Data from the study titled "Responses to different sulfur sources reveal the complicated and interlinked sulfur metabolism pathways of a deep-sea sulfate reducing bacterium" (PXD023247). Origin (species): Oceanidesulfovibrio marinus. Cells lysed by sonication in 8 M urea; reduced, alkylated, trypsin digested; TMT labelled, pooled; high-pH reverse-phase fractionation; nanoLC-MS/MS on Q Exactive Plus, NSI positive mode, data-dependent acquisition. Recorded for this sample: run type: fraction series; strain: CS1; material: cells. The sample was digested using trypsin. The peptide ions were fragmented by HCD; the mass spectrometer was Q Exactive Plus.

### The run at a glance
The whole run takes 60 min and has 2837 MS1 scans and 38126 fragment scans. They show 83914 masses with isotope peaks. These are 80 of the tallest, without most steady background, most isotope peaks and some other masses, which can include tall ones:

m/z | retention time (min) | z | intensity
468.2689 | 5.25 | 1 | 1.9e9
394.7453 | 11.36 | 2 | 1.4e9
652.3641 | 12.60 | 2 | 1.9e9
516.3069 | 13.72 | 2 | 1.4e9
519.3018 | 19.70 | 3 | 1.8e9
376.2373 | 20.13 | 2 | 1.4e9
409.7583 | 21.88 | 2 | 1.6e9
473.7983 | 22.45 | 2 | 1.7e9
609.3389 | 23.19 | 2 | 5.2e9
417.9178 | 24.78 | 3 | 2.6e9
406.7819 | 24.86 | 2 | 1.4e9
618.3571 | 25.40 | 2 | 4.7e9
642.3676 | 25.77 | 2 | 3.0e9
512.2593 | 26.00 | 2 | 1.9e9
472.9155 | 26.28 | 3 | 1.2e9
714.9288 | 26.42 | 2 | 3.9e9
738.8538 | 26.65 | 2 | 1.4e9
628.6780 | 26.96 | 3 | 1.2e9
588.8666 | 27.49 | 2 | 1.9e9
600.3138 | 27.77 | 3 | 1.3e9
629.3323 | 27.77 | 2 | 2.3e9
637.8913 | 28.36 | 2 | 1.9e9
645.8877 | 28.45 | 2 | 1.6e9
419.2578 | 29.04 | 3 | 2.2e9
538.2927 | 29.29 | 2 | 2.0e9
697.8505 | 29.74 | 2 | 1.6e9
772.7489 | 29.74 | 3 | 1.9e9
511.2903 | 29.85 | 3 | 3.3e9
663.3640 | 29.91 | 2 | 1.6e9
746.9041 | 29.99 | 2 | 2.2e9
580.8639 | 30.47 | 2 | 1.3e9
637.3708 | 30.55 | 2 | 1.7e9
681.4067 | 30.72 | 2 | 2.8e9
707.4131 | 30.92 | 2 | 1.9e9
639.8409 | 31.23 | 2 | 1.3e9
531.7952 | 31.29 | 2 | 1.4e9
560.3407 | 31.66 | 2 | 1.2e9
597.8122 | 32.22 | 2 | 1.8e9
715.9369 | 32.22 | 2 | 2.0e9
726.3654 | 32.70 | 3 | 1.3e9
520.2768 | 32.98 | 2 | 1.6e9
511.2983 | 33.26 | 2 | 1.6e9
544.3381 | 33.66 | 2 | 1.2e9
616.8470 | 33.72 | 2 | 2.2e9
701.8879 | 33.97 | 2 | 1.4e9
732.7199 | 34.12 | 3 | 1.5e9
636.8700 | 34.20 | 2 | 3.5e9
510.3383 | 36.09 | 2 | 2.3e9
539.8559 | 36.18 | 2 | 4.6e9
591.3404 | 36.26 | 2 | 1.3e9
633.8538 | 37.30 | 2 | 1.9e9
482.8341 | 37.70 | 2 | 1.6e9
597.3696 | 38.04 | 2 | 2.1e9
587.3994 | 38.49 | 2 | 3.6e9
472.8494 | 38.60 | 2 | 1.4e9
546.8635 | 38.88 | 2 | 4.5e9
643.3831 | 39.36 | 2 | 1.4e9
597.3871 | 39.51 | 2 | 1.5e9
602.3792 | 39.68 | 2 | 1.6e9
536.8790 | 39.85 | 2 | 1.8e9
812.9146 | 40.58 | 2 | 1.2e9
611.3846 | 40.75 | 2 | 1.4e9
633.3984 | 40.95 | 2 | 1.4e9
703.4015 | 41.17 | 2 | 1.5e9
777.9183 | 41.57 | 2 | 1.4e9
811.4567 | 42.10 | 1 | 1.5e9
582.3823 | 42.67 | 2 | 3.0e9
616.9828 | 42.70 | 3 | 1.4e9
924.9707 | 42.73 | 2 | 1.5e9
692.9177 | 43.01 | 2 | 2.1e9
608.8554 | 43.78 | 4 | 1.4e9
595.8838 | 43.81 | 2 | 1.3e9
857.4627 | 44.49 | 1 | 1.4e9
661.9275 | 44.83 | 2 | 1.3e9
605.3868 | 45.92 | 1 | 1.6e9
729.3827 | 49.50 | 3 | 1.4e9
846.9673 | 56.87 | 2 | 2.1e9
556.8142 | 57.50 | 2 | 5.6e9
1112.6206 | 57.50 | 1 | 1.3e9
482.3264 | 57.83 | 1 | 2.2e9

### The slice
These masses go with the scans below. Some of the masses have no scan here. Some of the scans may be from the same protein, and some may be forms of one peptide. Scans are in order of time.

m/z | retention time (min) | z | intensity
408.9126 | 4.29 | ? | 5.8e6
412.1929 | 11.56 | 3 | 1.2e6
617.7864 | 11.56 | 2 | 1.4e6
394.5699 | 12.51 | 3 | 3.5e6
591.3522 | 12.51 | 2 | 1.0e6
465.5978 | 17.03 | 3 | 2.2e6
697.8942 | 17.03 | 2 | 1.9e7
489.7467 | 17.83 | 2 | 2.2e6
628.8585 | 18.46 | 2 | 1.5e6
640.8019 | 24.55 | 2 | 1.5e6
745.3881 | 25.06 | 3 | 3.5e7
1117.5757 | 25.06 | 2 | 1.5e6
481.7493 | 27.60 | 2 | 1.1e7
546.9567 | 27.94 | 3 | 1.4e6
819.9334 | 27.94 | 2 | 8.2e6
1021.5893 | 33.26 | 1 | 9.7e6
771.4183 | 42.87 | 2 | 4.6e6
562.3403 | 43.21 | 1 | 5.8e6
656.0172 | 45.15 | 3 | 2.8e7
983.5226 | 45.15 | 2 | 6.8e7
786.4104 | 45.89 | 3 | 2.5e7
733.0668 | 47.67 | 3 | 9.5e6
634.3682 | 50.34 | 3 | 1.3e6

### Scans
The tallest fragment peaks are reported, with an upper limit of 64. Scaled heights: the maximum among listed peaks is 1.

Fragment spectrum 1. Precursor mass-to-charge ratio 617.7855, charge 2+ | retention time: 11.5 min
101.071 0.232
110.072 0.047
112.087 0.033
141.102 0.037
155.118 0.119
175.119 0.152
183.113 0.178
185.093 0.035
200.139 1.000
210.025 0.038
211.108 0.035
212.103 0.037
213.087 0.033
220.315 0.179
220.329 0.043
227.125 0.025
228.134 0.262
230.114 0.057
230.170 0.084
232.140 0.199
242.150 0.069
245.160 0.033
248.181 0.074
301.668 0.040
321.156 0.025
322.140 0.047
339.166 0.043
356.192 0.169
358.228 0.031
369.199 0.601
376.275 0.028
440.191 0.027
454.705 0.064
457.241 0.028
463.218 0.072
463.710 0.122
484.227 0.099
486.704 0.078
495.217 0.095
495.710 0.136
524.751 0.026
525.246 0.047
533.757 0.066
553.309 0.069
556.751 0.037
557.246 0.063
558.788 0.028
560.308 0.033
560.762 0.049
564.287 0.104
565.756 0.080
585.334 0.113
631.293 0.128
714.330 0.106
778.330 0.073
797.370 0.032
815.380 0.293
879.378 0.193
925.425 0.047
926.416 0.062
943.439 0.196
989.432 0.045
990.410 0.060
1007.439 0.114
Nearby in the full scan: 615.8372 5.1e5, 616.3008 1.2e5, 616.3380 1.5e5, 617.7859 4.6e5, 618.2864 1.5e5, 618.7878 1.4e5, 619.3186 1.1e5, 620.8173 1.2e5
Match: NLQTM[+15.9949]FDHGR (high)
Explained peaks:
mz,ion
101.071,imm(Q)
110.072,imm(H)
112.087,imm(R-NH3)
175.119,y1
200.139,a2
211.108,b2-NH3
212.103,int. QT-H2O
228.134,b2
230.114,int. QT
232.140,y2
242.150,int. LQ
339.166,b3-NH3
356.192,b3
369.199,y3
440.191,y7++
457.241,b4
484.227,y4
495.217,y8-H2O++
495.710,y8-NH3++
560.762,y9++
631.293,y5
714.330,y6-CH4SO
778.330,y6
815.380,y7-CH4SO
879.378,y7
943.439,y8-CH4SO
989.432,y8-H2O
990.410,y8-NH3
1007.439,y8

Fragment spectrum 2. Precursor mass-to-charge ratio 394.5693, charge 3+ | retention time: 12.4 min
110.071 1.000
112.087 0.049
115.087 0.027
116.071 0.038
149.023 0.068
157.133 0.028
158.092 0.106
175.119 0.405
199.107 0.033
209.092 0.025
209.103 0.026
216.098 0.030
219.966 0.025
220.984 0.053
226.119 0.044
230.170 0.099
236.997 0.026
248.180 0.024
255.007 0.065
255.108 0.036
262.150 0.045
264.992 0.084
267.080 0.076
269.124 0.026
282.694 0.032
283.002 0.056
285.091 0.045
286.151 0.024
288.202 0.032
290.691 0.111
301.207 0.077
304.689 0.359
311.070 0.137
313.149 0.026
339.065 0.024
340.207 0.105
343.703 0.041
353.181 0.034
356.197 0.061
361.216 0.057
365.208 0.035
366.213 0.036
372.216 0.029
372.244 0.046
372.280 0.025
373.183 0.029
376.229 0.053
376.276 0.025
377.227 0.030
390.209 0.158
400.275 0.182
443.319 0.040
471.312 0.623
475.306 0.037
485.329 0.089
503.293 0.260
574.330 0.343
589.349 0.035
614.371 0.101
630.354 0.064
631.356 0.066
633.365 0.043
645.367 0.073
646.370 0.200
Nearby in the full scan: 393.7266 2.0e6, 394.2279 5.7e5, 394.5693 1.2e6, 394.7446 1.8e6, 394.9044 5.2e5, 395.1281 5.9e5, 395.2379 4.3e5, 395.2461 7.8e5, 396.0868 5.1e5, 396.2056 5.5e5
Match: [+229.1629]-AVAHALSQR (high)
Explained peaks:
mz,ion
110.071,imm(H)
112.087,imm(R-NH3)
158.092,y1-NH3
175.119,y1
209.103,int. AH
216.098,int. SQ
230.170,cleaved tag
286.151,y2-NH3
301.207,b1
304.689,b4++
340.207,b5++
356.197,y6++
372.280,a2
373.183,y3-NH3
390.209,y3
400.275,b2
443.319,a3
471.312,b3
503.293,y4
574.330,y5

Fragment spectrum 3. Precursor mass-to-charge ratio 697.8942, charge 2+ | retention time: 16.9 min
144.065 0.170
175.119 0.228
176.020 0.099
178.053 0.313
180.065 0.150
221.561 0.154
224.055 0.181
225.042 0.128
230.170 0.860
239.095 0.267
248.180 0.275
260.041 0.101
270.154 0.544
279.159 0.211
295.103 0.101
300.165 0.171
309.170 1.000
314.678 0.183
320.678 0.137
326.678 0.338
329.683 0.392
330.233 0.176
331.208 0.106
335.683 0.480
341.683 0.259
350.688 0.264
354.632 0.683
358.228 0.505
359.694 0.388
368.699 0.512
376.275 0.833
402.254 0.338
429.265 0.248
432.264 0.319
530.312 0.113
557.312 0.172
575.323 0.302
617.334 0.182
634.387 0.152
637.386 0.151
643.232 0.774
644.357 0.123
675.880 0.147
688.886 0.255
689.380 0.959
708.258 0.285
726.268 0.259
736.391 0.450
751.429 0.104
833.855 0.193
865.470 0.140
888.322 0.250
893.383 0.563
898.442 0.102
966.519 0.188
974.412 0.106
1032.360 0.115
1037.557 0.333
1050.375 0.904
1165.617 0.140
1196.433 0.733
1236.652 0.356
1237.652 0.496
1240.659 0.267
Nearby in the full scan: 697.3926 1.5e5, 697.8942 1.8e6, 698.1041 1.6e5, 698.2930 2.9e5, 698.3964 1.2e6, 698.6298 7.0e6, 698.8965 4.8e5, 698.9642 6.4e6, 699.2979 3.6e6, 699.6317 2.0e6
Match: [+229.1629]-QATNNGGFK[+229.1629] (high)
Explained peaks:
mz,ion
230.170,cleaved tag
330.233,a1
358.228,b1
376.275,y1
429.265,b2
530.312,b3
637.386,y4
644.357,b4
688.886,parent-H2O++
689.380,parent-NH3++
751.429,y5
865.470,y6
966.519,y7
1037.557,y8

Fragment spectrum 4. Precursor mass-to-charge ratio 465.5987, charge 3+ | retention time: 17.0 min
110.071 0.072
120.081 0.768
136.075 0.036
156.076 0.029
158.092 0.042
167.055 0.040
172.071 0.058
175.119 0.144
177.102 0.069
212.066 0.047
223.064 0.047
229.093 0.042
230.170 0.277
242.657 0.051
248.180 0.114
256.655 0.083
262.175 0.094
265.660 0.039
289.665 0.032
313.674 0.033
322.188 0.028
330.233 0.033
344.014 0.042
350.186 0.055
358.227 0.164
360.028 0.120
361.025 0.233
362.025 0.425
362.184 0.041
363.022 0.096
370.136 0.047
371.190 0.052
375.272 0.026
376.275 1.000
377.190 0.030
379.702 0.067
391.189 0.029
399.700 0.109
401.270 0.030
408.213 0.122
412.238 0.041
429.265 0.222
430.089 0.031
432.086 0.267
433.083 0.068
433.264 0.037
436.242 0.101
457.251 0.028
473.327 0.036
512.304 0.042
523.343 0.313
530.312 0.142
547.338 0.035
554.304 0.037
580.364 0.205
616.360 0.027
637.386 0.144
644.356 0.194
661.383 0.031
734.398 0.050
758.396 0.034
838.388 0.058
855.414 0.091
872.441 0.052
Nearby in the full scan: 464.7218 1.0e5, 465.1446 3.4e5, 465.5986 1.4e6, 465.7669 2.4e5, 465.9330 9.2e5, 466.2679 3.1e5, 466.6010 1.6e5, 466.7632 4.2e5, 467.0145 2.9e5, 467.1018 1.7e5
Same neutral mass as scan 3, at another charge and at about the same time. The peaks in common include that scan's b1, b2, b3, b4, y1 and y4.
Match: [+229.1629]-QATNNGGFK[+229.1629] (high)
Explained peaks:
mz,ion
120.081,imm(F)
172.071,int. NG
229.093,int. NN
230.170,cleaved tag
262.175,y2++
330.233,a1
358.227,b1
376.275,y1
401.270,a2
412.238,b2-NH3
429.265,b2
512.304,b3-H2O
523.343,y2
530.312,b3
580.364,y3
616.360,a4
637.386,y4
644.356,b4
734.398,y5-NH3
758.396,b5
855.414,b7-NH3
872.441,b7

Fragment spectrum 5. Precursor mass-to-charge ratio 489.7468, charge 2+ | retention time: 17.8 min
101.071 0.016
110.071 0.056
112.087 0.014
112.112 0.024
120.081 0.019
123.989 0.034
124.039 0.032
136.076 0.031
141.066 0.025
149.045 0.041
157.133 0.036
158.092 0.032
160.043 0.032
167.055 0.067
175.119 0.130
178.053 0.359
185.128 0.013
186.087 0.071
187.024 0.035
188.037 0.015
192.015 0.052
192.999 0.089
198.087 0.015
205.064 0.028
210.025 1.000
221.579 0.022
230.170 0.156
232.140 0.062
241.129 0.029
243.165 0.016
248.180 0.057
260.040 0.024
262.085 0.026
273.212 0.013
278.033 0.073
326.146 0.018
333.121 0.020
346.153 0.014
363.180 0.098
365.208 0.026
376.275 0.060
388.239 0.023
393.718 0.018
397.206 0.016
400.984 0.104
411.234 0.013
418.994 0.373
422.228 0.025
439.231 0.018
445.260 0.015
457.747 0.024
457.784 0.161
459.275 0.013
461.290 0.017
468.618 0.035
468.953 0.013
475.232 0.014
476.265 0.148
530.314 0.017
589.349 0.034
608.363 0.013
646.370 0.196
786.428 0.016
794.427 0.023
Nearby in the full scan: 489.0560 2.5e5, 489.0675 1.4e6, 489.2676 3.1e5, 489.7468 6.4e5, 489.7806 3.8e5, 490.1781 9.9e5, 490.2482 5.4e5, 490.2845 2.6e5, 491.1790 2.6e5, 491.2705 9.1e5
Match: AGGM[+15.9949]GLIMGR (high)
Explained peaks:
mz,ion
101.071,a2
112.087,imm(R-NH3)
158.092,a3
175.119,y1
186.087,b3
232.140,y2
326.146,b5-CH4SO
333.121,b4
346.153,y3-NH3
363.180,y3
365.208,y7-CH4SO++
397.206,y7++
439.231,b6-CH4SO
457.747,parent-CH4SO++
476.265,y4
589.349,y5
646.370,y6
786.428,y8-CH4SO

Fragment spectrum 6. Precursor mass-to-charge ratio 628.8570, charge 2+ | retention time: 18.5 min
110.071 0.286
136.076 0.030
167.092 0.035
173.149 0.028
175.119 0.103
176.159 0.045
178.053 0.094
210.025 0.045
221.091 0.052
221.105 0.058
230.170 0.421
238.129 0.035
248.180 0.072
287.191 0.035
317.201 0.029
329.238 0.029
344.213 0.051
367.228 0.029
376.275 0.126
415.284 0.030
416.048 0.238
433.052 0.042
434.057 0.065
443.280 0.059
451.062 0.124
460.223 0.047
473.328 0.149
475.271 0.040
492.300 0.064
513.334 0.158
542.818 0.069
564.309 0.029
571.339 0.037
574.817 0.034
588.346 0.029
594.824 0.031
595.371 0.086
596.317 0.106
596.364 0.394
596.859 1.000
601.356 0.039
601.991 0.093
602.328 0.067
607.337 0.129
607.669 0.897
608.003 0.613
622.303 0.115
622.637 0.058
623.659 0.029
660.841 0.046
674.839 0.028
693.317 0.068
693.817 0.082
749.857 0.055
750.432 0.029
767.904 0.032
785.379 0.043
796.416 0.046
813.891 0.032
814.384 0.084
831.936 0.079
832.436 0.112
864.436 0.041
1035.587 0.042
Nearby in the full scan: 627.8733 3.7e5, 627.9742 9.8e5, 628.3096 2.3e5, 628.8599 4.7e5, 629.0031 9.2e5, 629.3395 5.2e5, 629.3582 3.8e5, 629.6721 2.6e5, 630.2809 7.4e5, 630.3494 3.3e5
Match: [+229.1629]-NVAYGM[+15.9949]K[+229.1629] (fairly high)
Explained peaks:
mz,ion
136.076,imm(Y)
230.170,cleaved tag
344.213,b1
376.275,y1
415.284,a2
443.280,b2
596.859,parent-CH4SO++
750.432,y5-CH4SO

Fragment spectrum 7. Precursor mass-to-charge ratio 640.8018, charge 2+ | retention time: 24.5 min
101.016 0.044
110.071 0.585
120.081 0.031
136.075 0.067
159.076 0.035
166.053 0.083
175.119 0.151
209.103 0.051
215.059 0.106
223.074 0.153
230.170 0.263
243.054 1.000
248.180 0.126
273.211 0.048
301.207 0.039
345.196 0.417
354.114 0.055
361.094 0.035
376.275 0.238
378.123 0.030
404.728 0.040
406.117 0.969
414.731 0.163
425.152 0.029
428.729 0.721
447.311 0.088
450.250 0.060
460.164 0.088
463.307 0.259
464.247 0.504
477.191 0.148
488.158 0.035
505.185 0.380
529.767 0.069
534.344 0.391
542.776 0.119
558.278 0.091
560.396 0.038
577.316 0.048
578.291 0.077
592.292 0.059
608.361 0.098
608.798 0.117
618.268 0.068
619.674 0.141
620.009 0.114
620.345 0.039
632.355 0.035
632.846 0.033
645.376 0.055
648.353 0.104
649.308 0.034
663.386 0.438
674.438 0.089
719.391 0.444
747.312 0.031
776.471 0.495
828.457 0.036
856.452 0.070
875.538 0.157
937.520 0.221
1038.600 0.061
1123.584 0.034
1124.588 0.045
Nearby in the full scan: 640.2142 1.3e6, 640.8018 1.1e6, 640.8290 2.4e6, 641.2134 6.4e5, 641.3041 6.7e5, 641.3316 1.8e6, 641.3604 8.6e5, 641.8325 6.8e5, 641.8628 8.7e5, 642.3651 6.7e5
Match: [+229.1629]-AFEAAHAMGM[+15.9949] (high)
Explained peaks:
mz,ion
110.071,imm(H)
120.081,imm(F)
159.076,y2-CH4SO
166.053,y1
223.074,y2
230.170,cleaved tag
273.211,a1
301.207,b1
354.114,y3
425.152,y4
428.729,b6++
464.247,b7++
529.767,b8++
558.278,b9++
577.316,b3
608.798,parent-CH4SO++
648.353,b4
719.391,b5
828.457,a6
856.452,b6

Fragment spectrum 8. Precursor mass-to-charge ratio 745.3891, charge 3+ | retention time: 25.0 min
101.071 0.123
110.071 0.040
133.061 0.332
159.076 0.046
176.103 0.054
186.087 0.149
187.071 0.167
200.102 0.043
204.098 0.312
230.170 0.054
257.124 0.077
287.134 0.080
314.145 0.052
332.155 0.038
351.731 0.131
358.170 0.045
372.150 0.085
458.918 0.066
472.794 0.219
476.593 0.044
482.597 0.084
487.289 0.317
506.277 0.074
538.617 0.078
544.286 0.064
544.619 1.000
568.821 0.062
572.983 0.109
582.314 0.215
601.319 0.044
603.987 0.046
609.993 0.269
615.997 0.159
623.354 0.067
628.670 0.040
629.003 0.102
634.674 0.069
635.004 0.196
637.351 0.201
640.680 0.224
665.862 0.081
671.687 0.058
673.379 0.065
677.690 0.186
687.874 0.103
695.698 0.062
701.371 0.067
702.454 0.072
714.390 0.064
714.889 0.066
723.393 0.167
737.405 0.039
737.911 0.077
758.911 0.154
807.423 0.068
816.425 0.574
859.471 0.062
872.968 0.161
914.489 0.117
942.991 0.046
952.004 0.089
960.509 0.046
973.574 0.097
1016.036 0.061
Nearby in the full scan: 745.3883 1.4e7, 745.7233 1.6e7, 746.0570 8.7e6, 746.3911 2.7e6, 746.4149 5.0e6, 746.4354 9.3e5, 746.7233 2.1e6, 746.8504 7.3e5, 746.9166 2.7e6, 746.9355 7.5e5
Match: [+229.1629]-K[+229.1629]DGVDYHTAADLTGQAN (high)
Explained peaks:
mz,ion
101.071,imm(Q)
110.071,imm(H)
133.061,y1
159.076,int. TG
186.087,y2-H2O
187.071,y2-NH3
200.102,int. QA
204.098,y2
230.170,cleaved tag
257.124,int. GQA
287.134,int. TGQ
314.145,y3-H2O
332.155,y3
351.731,b2++
358.170,int. TGQA
372.150,y4-NH3
487.289,b5++
568.821,b6++
637.351,b7++
687.874,b8++
702.454,b2
714.390,b9-H2O++
714.889,b9-H2O++ M+1
723.393,b9++
758.911,b10++
807.423,b11-H2O++
816.425,b11++
872.968,b12++
914.489,b13-H2O++
942.991,b14-H2O++
952.004,b14++
973.574,b5
1016.036,b15++

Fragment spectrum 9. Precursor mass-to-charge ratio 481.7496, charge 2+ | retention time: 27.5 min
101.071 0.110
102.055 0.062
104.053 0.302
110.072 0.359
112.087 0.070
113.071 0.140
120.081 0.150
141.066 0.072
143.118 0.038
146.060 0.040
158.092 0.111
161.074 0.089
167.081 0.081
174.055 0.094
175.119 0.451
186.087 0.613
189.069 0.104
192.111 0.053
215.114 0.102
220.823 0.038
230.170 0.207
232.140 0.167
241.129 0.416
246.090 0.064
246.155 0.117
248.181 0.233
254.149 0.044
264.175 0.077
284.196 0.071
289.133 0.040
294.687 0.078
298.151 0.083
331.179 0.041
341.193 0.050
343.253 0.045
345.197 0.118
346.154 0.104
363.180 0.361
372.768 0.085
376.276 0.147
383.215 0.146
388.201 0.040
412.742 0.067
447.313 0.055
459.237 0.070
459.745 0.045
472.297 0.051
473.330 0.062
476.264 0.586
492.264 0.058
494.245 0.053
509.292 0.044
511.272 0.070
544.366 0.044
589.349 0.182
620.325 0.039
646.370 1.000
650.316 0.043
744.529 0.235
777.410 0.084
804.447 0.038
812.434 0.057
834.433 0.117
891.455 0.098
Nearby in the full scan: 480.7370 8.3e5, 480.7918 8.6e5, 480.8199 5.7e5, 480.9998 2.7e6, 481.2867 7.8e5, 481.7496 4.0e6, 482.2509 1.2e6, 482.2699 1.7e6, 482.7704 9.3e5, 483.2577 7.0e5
Against scan 5, this peptide measures about 15.99 Da lighter. Recurring here: scan 5's b3, y1, y2, y3, y4, y5 and y6.
Match: AGGMGLIMGR (high)
Explained peaks:
mz,ion
101.071,a2
104.053,imm(M)
112.087,imm(R-NH3)
158.092,a3
161.074,int. GM-CO
175.119,y1
186.087,b3
189.069,int. GM
215.114,y2-NH3
232.140,y2
246.090,int. GGM
284.196,int. GLI
346.154,y3-NH3
363.180,y3
459.237,y4-NH3
476.264,y4
589.349,y5
646.370,y6
777.410,y7
834.433,y8
891.455,y9

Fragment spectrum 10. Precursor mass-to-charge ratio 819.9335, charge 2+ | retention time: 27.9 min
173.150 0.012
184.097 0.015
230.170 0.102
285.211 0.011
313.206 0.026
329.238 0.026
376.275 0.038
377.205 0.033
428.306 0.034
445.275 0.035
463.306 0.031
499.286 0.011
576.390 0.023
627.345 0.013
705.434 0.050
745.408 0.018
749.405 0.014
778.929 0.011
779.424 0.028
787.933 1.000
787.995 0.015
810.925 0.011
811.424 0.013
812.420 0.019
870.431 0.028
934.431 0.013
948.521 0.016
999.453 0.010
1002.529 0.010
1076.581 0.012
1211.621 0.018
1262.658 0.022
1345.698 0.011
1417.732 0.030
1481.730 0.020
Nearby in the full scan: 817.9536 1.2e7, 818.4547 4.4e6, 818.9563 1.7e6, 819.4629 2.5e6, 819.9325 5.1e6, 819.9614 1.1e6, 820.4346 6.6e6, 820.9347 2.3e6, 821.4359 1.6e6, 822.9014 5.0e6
Match: [+229.1629]-M[+15.9949]WQQDELSK[+229.1629] (fairly high)
Explained peaks:
mz,ion
230.170,cleaved tag
376.275,y1
377.205,b1
463.306,y2
499.286,b2-CH4SO
576.390,y3
627.345,b3-CH4SO
705.434,y4
787.933,parent-CH4SO++
810.925,parent-H2O++
811.424,parent-NH3++
870.431,b5-CH4SO
934.431,b5
948.521,y6
1076.581,y7
1262.658,y8

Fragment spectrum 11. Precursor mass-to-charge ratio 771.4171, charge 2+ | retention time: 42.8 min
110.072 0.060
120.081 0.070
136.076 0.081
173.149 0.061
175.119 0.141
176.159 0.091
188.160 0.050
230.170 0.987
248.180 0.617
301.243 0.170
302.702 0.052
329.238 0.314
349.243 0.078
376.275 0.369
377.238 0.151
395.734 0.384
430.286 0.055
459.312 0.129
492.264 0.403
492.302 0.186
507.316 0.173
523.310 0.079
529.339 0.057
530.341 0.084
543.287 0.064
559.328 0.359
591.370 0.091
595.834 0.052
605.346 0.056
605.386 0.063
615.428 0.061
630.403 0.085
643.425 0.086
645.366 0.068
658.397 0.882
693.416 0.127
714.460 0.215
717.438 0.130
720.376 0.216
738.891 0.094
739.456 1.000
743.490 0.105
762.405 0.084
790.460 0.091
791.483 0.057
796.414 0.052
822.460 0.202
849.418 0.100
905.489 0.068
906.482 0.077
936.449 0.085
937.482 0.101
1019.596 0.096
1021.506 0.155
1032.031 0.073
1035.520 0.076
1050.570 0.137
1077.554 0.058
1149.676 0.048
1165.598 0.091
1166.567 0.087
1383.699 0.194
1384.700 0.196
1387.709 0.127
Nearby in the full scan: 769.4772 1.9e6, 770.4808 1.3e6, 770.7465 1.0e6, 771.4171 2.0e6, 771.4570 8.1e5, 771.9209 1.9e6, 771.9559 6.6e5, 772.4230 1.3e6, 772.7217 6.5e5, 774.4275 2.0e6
Match: [+229.1629]-FDIDESVMK[+229.1629] (high)
Explained peaks:
mz,ion
120.081,imm(F)
230.170,cleaved tag
349.243,a1
376.275,y1
377.238,b1
492.264,b2
507.316,y2
605.346,b3
693.416,y4
720.376,b4
762.405,parent-H2O++
822.460,y5
849.418,b5
936.449,b6
937.482,y6
1035.520,b7
1050.570,y7
1165.598,y8
1166.567,b8

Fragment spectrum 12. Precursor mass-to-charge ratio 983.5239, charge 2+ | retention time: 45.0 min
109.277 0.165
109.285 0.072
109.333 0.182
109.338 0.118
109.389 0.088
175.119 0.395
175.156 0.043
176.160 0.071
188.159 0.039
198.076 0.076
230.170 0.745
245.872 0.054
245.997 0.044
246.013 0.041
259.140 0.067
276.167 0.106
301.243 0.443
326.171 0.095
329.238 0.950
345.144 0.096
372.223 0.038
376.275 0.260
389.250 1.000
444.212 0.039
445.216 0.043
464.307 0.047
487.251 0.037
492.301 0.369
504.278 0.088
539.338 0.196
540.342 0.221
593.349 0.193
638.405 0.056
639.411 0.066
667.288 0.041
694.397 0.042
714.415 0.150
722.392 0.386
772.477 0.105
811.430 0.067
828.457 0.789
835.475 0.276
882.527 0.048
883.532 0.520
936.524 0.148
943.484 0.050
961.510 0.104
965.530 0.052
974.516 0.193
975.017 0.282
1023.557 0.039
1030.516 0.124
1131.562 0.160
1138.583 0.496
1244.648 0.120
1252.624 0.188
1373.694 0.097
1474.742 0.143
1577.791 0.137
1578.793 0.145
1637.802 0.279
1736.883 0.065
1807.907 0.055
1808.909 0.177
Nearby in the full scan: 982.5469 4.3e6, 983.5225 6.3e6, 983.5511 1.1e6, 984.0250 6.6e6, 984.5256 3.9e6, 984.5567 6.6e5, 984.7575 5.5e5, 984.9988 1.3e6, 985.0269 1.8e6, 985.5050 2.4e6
Match: [+229.1629]-VYTELTSDNPIDLTR (high)
Explained peaks:
mz,ion
175.119,y1
230.170,cleaved tag
259.140,y2-NH3
276.167,y2
301.243,a1
326.171,int. PID
329.238,b1
372.223,y3-NH3
389.250,y3
464.307,a2
487.251,y4-NH3
492.301,b2
504.278,y4
593.349,b3
694.397,a4
714.415,y6
722.392,b4
811.430,y7-NH3
828.457,y7
835.475,b5
936.524,b6
943.484,y8
974.516,parent-H2O++
975.017,parent-H2O++ M+1
1023.557,b7
1030.516,y9
1131.562,y10
1138.583,b8
1244.648,y11
1252.624,b9
1373.694,y12
1474.742,y13
1577.791,b12
1578.793,b12 M+1
1637.802,y14

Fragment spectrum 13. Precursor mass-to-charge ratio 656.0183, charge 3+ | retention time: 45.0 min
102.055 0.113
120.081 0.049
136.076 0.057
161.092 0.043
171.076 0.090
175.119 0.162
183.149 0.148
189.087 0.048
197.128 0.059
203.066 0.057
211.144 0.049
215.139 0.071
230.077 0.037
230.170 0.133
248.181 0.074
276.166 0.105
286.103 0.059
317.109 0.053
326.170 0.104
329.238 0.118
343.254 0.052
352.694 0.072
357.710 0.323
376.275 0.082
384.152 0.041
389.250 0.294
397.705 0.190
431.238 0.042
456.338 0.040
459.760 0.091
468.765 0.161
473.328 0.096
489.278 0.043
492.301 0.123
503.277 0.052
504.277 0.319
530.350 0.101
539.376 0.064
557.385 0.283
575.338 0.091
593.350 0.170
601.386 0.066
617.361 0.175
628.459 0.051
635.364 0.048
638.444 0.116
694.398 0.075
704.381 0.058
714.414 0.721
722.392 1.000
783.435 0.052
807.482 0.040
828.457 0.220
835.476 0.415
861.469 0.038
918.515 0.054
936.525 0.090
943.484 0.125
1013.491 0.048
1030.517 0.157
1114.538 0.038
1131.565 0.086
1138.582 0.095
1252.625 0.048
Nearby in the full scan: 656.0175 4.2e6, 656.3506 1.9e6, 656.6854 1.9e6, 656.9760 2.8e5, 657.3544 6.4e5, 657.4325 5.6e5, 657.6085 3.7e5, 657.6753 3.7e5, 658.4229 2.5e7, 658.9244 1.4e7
Same neutral mass as scan 12, at another charge and at about the same time. Recurring here: that scan's y2, y3, y4, y6, y7, y8, y9 and y10.
Match: [+229.1629]-VYTELTSDNPIDLTR (high)
Explained peaks:
mz,ion
102.055,imm(E)
136.076,imm(Y)
161.092,int. TS-CO
171.076,int. TS-H2O
175.119,y1
183.149,int. PI-CO
189.087,int. TS
197.128,int. LT-H2O
203.066,int. SD
211.144,int. PI
215.139,int. LT
230.077,int. DN
230.170,cleaved tag
276.166,y2
317.109,int. SDN
326.170,int. PID
329.238,b1
357.710,y6++
389.250,y3
492.301,b2
504.277,y4
575.338,b3-H2O
593.350,b3
617.361,y5
694.398,a4
704.381,b4-H2O
714.414,y6
722.392,b4
807.482,a5
828.457,y7
835.476,b5
918.515,b6-H2O
936.525,b6
943.484,y8
1013.491,y9-NH3
1030.517,y9
1114.538,y10-NH3
1131.565,y10
1138.582,b8
1252.625,b9

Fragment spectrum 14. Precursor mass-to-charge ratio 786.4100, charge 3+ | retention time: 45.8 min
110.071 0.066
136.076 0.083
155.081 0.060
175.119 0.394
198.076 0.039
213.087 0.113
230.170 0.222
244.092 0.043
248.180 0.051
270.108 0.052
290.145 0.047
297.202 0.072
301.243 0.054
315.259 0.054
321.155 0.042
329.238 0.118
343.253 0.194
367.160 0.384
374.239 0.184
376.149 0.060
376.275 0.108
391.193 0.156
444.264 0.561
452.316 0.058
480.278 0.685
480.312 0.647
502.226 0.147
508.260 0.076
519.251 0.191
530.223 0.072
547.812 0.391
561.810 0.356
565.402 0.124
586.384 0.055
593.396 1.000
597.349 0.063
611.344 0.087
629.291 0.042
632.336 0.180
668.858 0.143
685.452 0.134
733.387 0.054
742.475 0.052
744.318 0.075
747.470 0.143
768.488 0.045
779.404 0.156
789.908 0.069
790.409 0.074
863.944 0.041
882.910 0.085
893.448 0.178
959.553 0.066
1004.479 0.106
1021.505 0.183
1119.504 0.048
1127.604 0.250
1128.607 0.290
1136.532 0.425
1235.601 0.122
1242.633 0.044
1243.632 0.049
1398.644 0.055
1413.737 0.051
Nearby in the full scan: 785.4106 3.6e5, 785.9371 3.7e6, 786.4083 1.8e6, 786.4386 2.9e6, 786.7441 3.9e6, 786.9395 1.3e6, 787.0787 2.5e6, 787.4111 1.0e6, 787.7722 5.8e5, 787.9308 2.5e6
Match: [+229.1629]-LHLPGPDYVDQNFLQTDR (high)
Explained peaks:
mz,ion
110.071,imm(H)
136.076,imm(Y)
155.081,int. PG
175.119,y1
213.087,int. PD
230.170,cleaved tag
244.092,int. DQ
270.108,int. GPD
290.145,y2
297.202,b3++
315.259,a1
343.253,b1
367.160,int. PGPD
374.239,b5++
376.149,int. PDY
391.193,y3
452.316,a2
480.278,b7++
480.312,b2
502.226,y4-NH3
519.251,y4
530.223,int. PGPDY
561.810,b8++
565.402,a3
593.396,b3
611.344,b9++
629.291,int. PGPDYV
632.336,y5
668.858,b10++
747.470,b5
779.404,y6
789.908,b12++
790.409,b12++ M+1
882.910,y15++
893.448,y7
959.553,b7
1004.479,y8-NH3
1021.505,y8
1119.504,y9-NH3
1136.532,y9
1235.601,y10

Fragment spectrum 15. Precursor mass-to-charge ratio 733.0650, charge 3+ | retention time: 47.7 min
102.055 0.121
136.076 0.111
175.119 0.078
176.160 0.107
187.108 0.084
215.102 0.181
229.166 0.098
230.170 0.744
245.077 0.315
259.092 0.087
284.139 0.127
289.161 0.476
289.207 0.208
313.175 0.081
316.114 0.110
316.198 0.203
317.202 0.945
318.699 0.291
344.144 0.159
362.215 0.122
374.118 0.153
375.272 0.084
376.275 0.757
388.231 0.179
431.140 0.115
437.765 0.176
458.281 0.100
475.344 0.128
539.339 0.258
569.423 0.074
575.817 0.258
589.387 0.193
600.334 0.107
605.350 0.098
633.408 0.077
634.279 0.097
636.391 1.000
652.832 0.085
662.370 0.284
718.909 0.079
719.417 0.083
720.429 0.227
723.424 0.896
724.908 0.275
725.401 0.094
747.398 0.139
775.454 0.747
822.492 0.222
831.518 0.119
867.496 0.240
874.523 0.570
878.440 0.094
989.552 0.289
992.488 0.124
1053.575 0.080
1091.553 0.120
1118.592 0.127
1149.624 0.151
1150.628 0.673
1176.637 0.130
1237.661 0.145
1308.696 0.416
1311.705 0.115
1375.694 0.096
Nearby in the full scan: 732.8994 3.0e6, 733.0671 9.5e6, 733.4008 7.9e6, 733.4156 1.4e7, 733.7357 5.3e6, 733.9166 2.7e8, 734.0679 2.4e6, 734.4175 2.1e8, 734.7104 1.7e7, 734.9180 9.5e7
Match: [+229.1629]-EVFGIVDEEGAVSPYK[+229.1629] (high)
Explained peaks:
mz,ion
102.055,imm(E)
136.076,imm(Y)
230.170,cleaved tag
316.114,int. EEG
318.699,y3++
344.144,int. VDE
362.215,y4++
374.118,int. DEE
376.275,y1
431.140,int. DEEG
458.281,b2
539.339,y2
605.350,b3
636.391,y3
662.370,b4
723.424,y4
775.454,b5
822.492,y5
874.523,b6
989.552,b7
1118.592,b8
1375.694,b11
Likely co-fragmented peptide: [+229.1629]-SPWFMNVK[+229.1629] (2+, m/z 733.92): y2 475.344, y3 589.387, b3 600.334, y4 720.429, b4 747.398, y5 867.496, b5 878.440, b6 992.488, y6 1053.575, b7 1091.553, y7 1150.628

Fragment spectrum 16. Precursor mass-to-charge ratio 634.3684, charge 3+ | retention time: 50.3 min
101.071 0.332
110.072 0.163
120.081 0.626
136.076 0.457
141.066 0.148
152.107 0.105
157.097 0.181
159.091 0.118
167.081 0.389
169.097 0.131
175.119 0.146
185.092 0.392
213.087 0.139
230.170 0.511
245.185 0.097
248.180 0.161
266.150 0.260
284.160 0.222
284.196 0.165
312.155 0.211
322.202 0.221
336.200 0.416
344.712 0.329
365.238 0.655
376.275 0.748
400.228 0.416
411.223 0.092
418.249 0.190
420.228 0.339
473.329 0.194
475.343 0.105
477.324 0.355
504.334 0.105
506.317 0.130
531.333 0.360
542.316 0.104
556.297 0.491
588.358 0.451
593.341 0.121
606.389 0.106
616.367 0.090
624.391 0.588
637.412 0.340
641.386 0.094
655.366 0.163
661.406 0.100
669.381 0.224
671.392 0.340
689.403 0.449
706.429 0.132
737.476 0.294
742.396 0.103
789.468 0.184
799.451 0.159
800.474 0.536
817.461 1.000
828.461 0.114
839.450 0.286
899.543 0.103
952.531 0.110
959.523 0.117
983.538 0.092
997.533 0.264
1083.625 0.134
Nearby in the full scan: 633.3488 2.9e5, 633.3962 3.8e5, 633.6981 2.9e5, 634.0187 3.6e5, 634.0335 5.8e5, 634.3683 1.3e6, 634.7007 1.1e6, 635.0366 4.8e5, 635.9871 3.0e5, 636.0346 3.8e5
Match: no confident match

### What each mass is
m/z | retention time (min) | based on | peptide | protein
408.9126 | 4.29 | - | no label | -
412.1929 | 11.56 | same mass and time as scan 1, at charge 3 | NLQTM[+15.9949]FDHGR | fructose-bisphosphate aldolase (A0ABX6NJE4)
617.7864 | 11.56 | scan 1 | NLQTM[+15.9949]FDHGR | fructose-bisphosphate aldolase (A0ABX6NJE4)
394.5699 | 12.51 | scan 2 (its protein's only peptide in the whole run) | [+229.1629]-AVAHALSQR | SDR family NAD(P)-dependent oxidoreductase (A0ABX6NEX9) (rests on one peptide)
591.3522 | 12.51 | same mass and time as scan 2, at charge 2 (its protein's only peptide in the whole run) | [+229.1629]-AVAHALSQR | SDR family NAD(P)-dependent oxidoreductase (A0ABX6NEX9) (rests on one peptide)
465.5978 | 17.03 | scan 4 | [+229.1629]-QATNNGGFK[+229.1629] | fructose-bisphosphate aldolase (A0ABX6NJE4)
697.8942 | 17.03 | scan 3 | [+229.1629]-QATNNGGFK[+229.1629] | fructose-bisphosphate aldolase (A0ABX6NJE4)
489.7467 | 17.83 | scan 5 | AGGM[+15.9949]GLIMGR | fructose-bisphosphate aldolase (A0ABX6NJE4)
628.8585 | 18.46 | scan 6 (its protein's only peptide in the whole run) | [+229.1629]-NVAYGM[+15.9949]K[+229.1629] | ABC transporter ATP-binding protein (A0ABX6NI43) (rests on one peptide)
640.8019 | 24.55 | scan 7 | [+229.1629]-AFEAAHAMGM[+15.9949] | fructose-bisphosphate aldolase (A0ABX6NJE4)
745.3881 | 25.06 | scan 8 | [+229.1629]-K[+229.1629]DGVDYHTAADLTGQAN | fructose-bisphosphate aldolase (A0ABX6NJE4)
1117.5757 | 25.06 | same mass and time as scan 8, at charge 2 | [+229.1629]-K[+229.1629]DGVDYHTAADLTGQAN | fructose-bisphosphate aldolase (A0ABX6NJE4)
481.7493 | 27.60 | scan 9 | AGGMGLIMGR | fructose-bisphosphate aldolase (A0ABX6NJE4)
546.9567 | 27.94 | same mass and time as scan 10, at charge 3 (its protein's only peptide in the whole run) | [+229.1629]-M[+15.9949]WQQDELSK[+229.1629] | Alkyl hydroperoxide reductase C (A0ABX6NP67) (rests on one peptide)
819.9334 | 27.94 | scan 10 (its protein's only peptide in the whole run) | [+229.1629]-M[+15.9949]WQQDELSK[+229.1629] | Alkyl hydroperoxide reductase C (A0ABX6NP67) (rests on one peptide)
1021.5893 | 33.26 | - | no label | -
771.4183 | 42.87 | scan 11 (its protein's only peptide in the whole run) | [+229.1629]-FDIDESVMK[+229.1629] | Amidohydrolase (A0A6P1ZLE3) (rests on one peptide)
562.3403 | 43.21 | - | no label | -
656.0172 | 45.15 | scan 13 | [+229.1629]-VYTELTSDNPIDLTR | fructose-bisphosphate aldolase (A0ABX6NJE4)
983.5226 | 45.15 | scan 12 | [+229.1629]-VYTELTSDNPIDLTR | fructose-bisphosphate aldolase (A0ABX6NJE4)
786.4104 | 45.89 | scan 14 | [+229.1629]-LHLPGPDYVDQNFLQTDR | fructose-bisphosphate aldolase (A0ABX6NJE4)
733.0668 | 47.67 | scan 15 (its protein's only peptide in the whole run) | [+229.1629]-EVFGIVDEEGAVSPYK[+229.1629] | Rho termination factor, N-terminal domain (A0A6P1ZP84) (rests on one peptide)
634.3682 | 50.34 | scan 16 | no label | -

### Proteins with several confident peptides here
- Scans 1, 3, 4, 5, 7, 8, 9, 12, 13 and 14: 7 peptides of fructose-bisphosphate aldolase (E8L03_18205, A0ABX6NJE4). These scans cover residues 29-46, 53-62, 186-195, 210-226, 241-249, 260-274 and 312-321 of its 350 residues.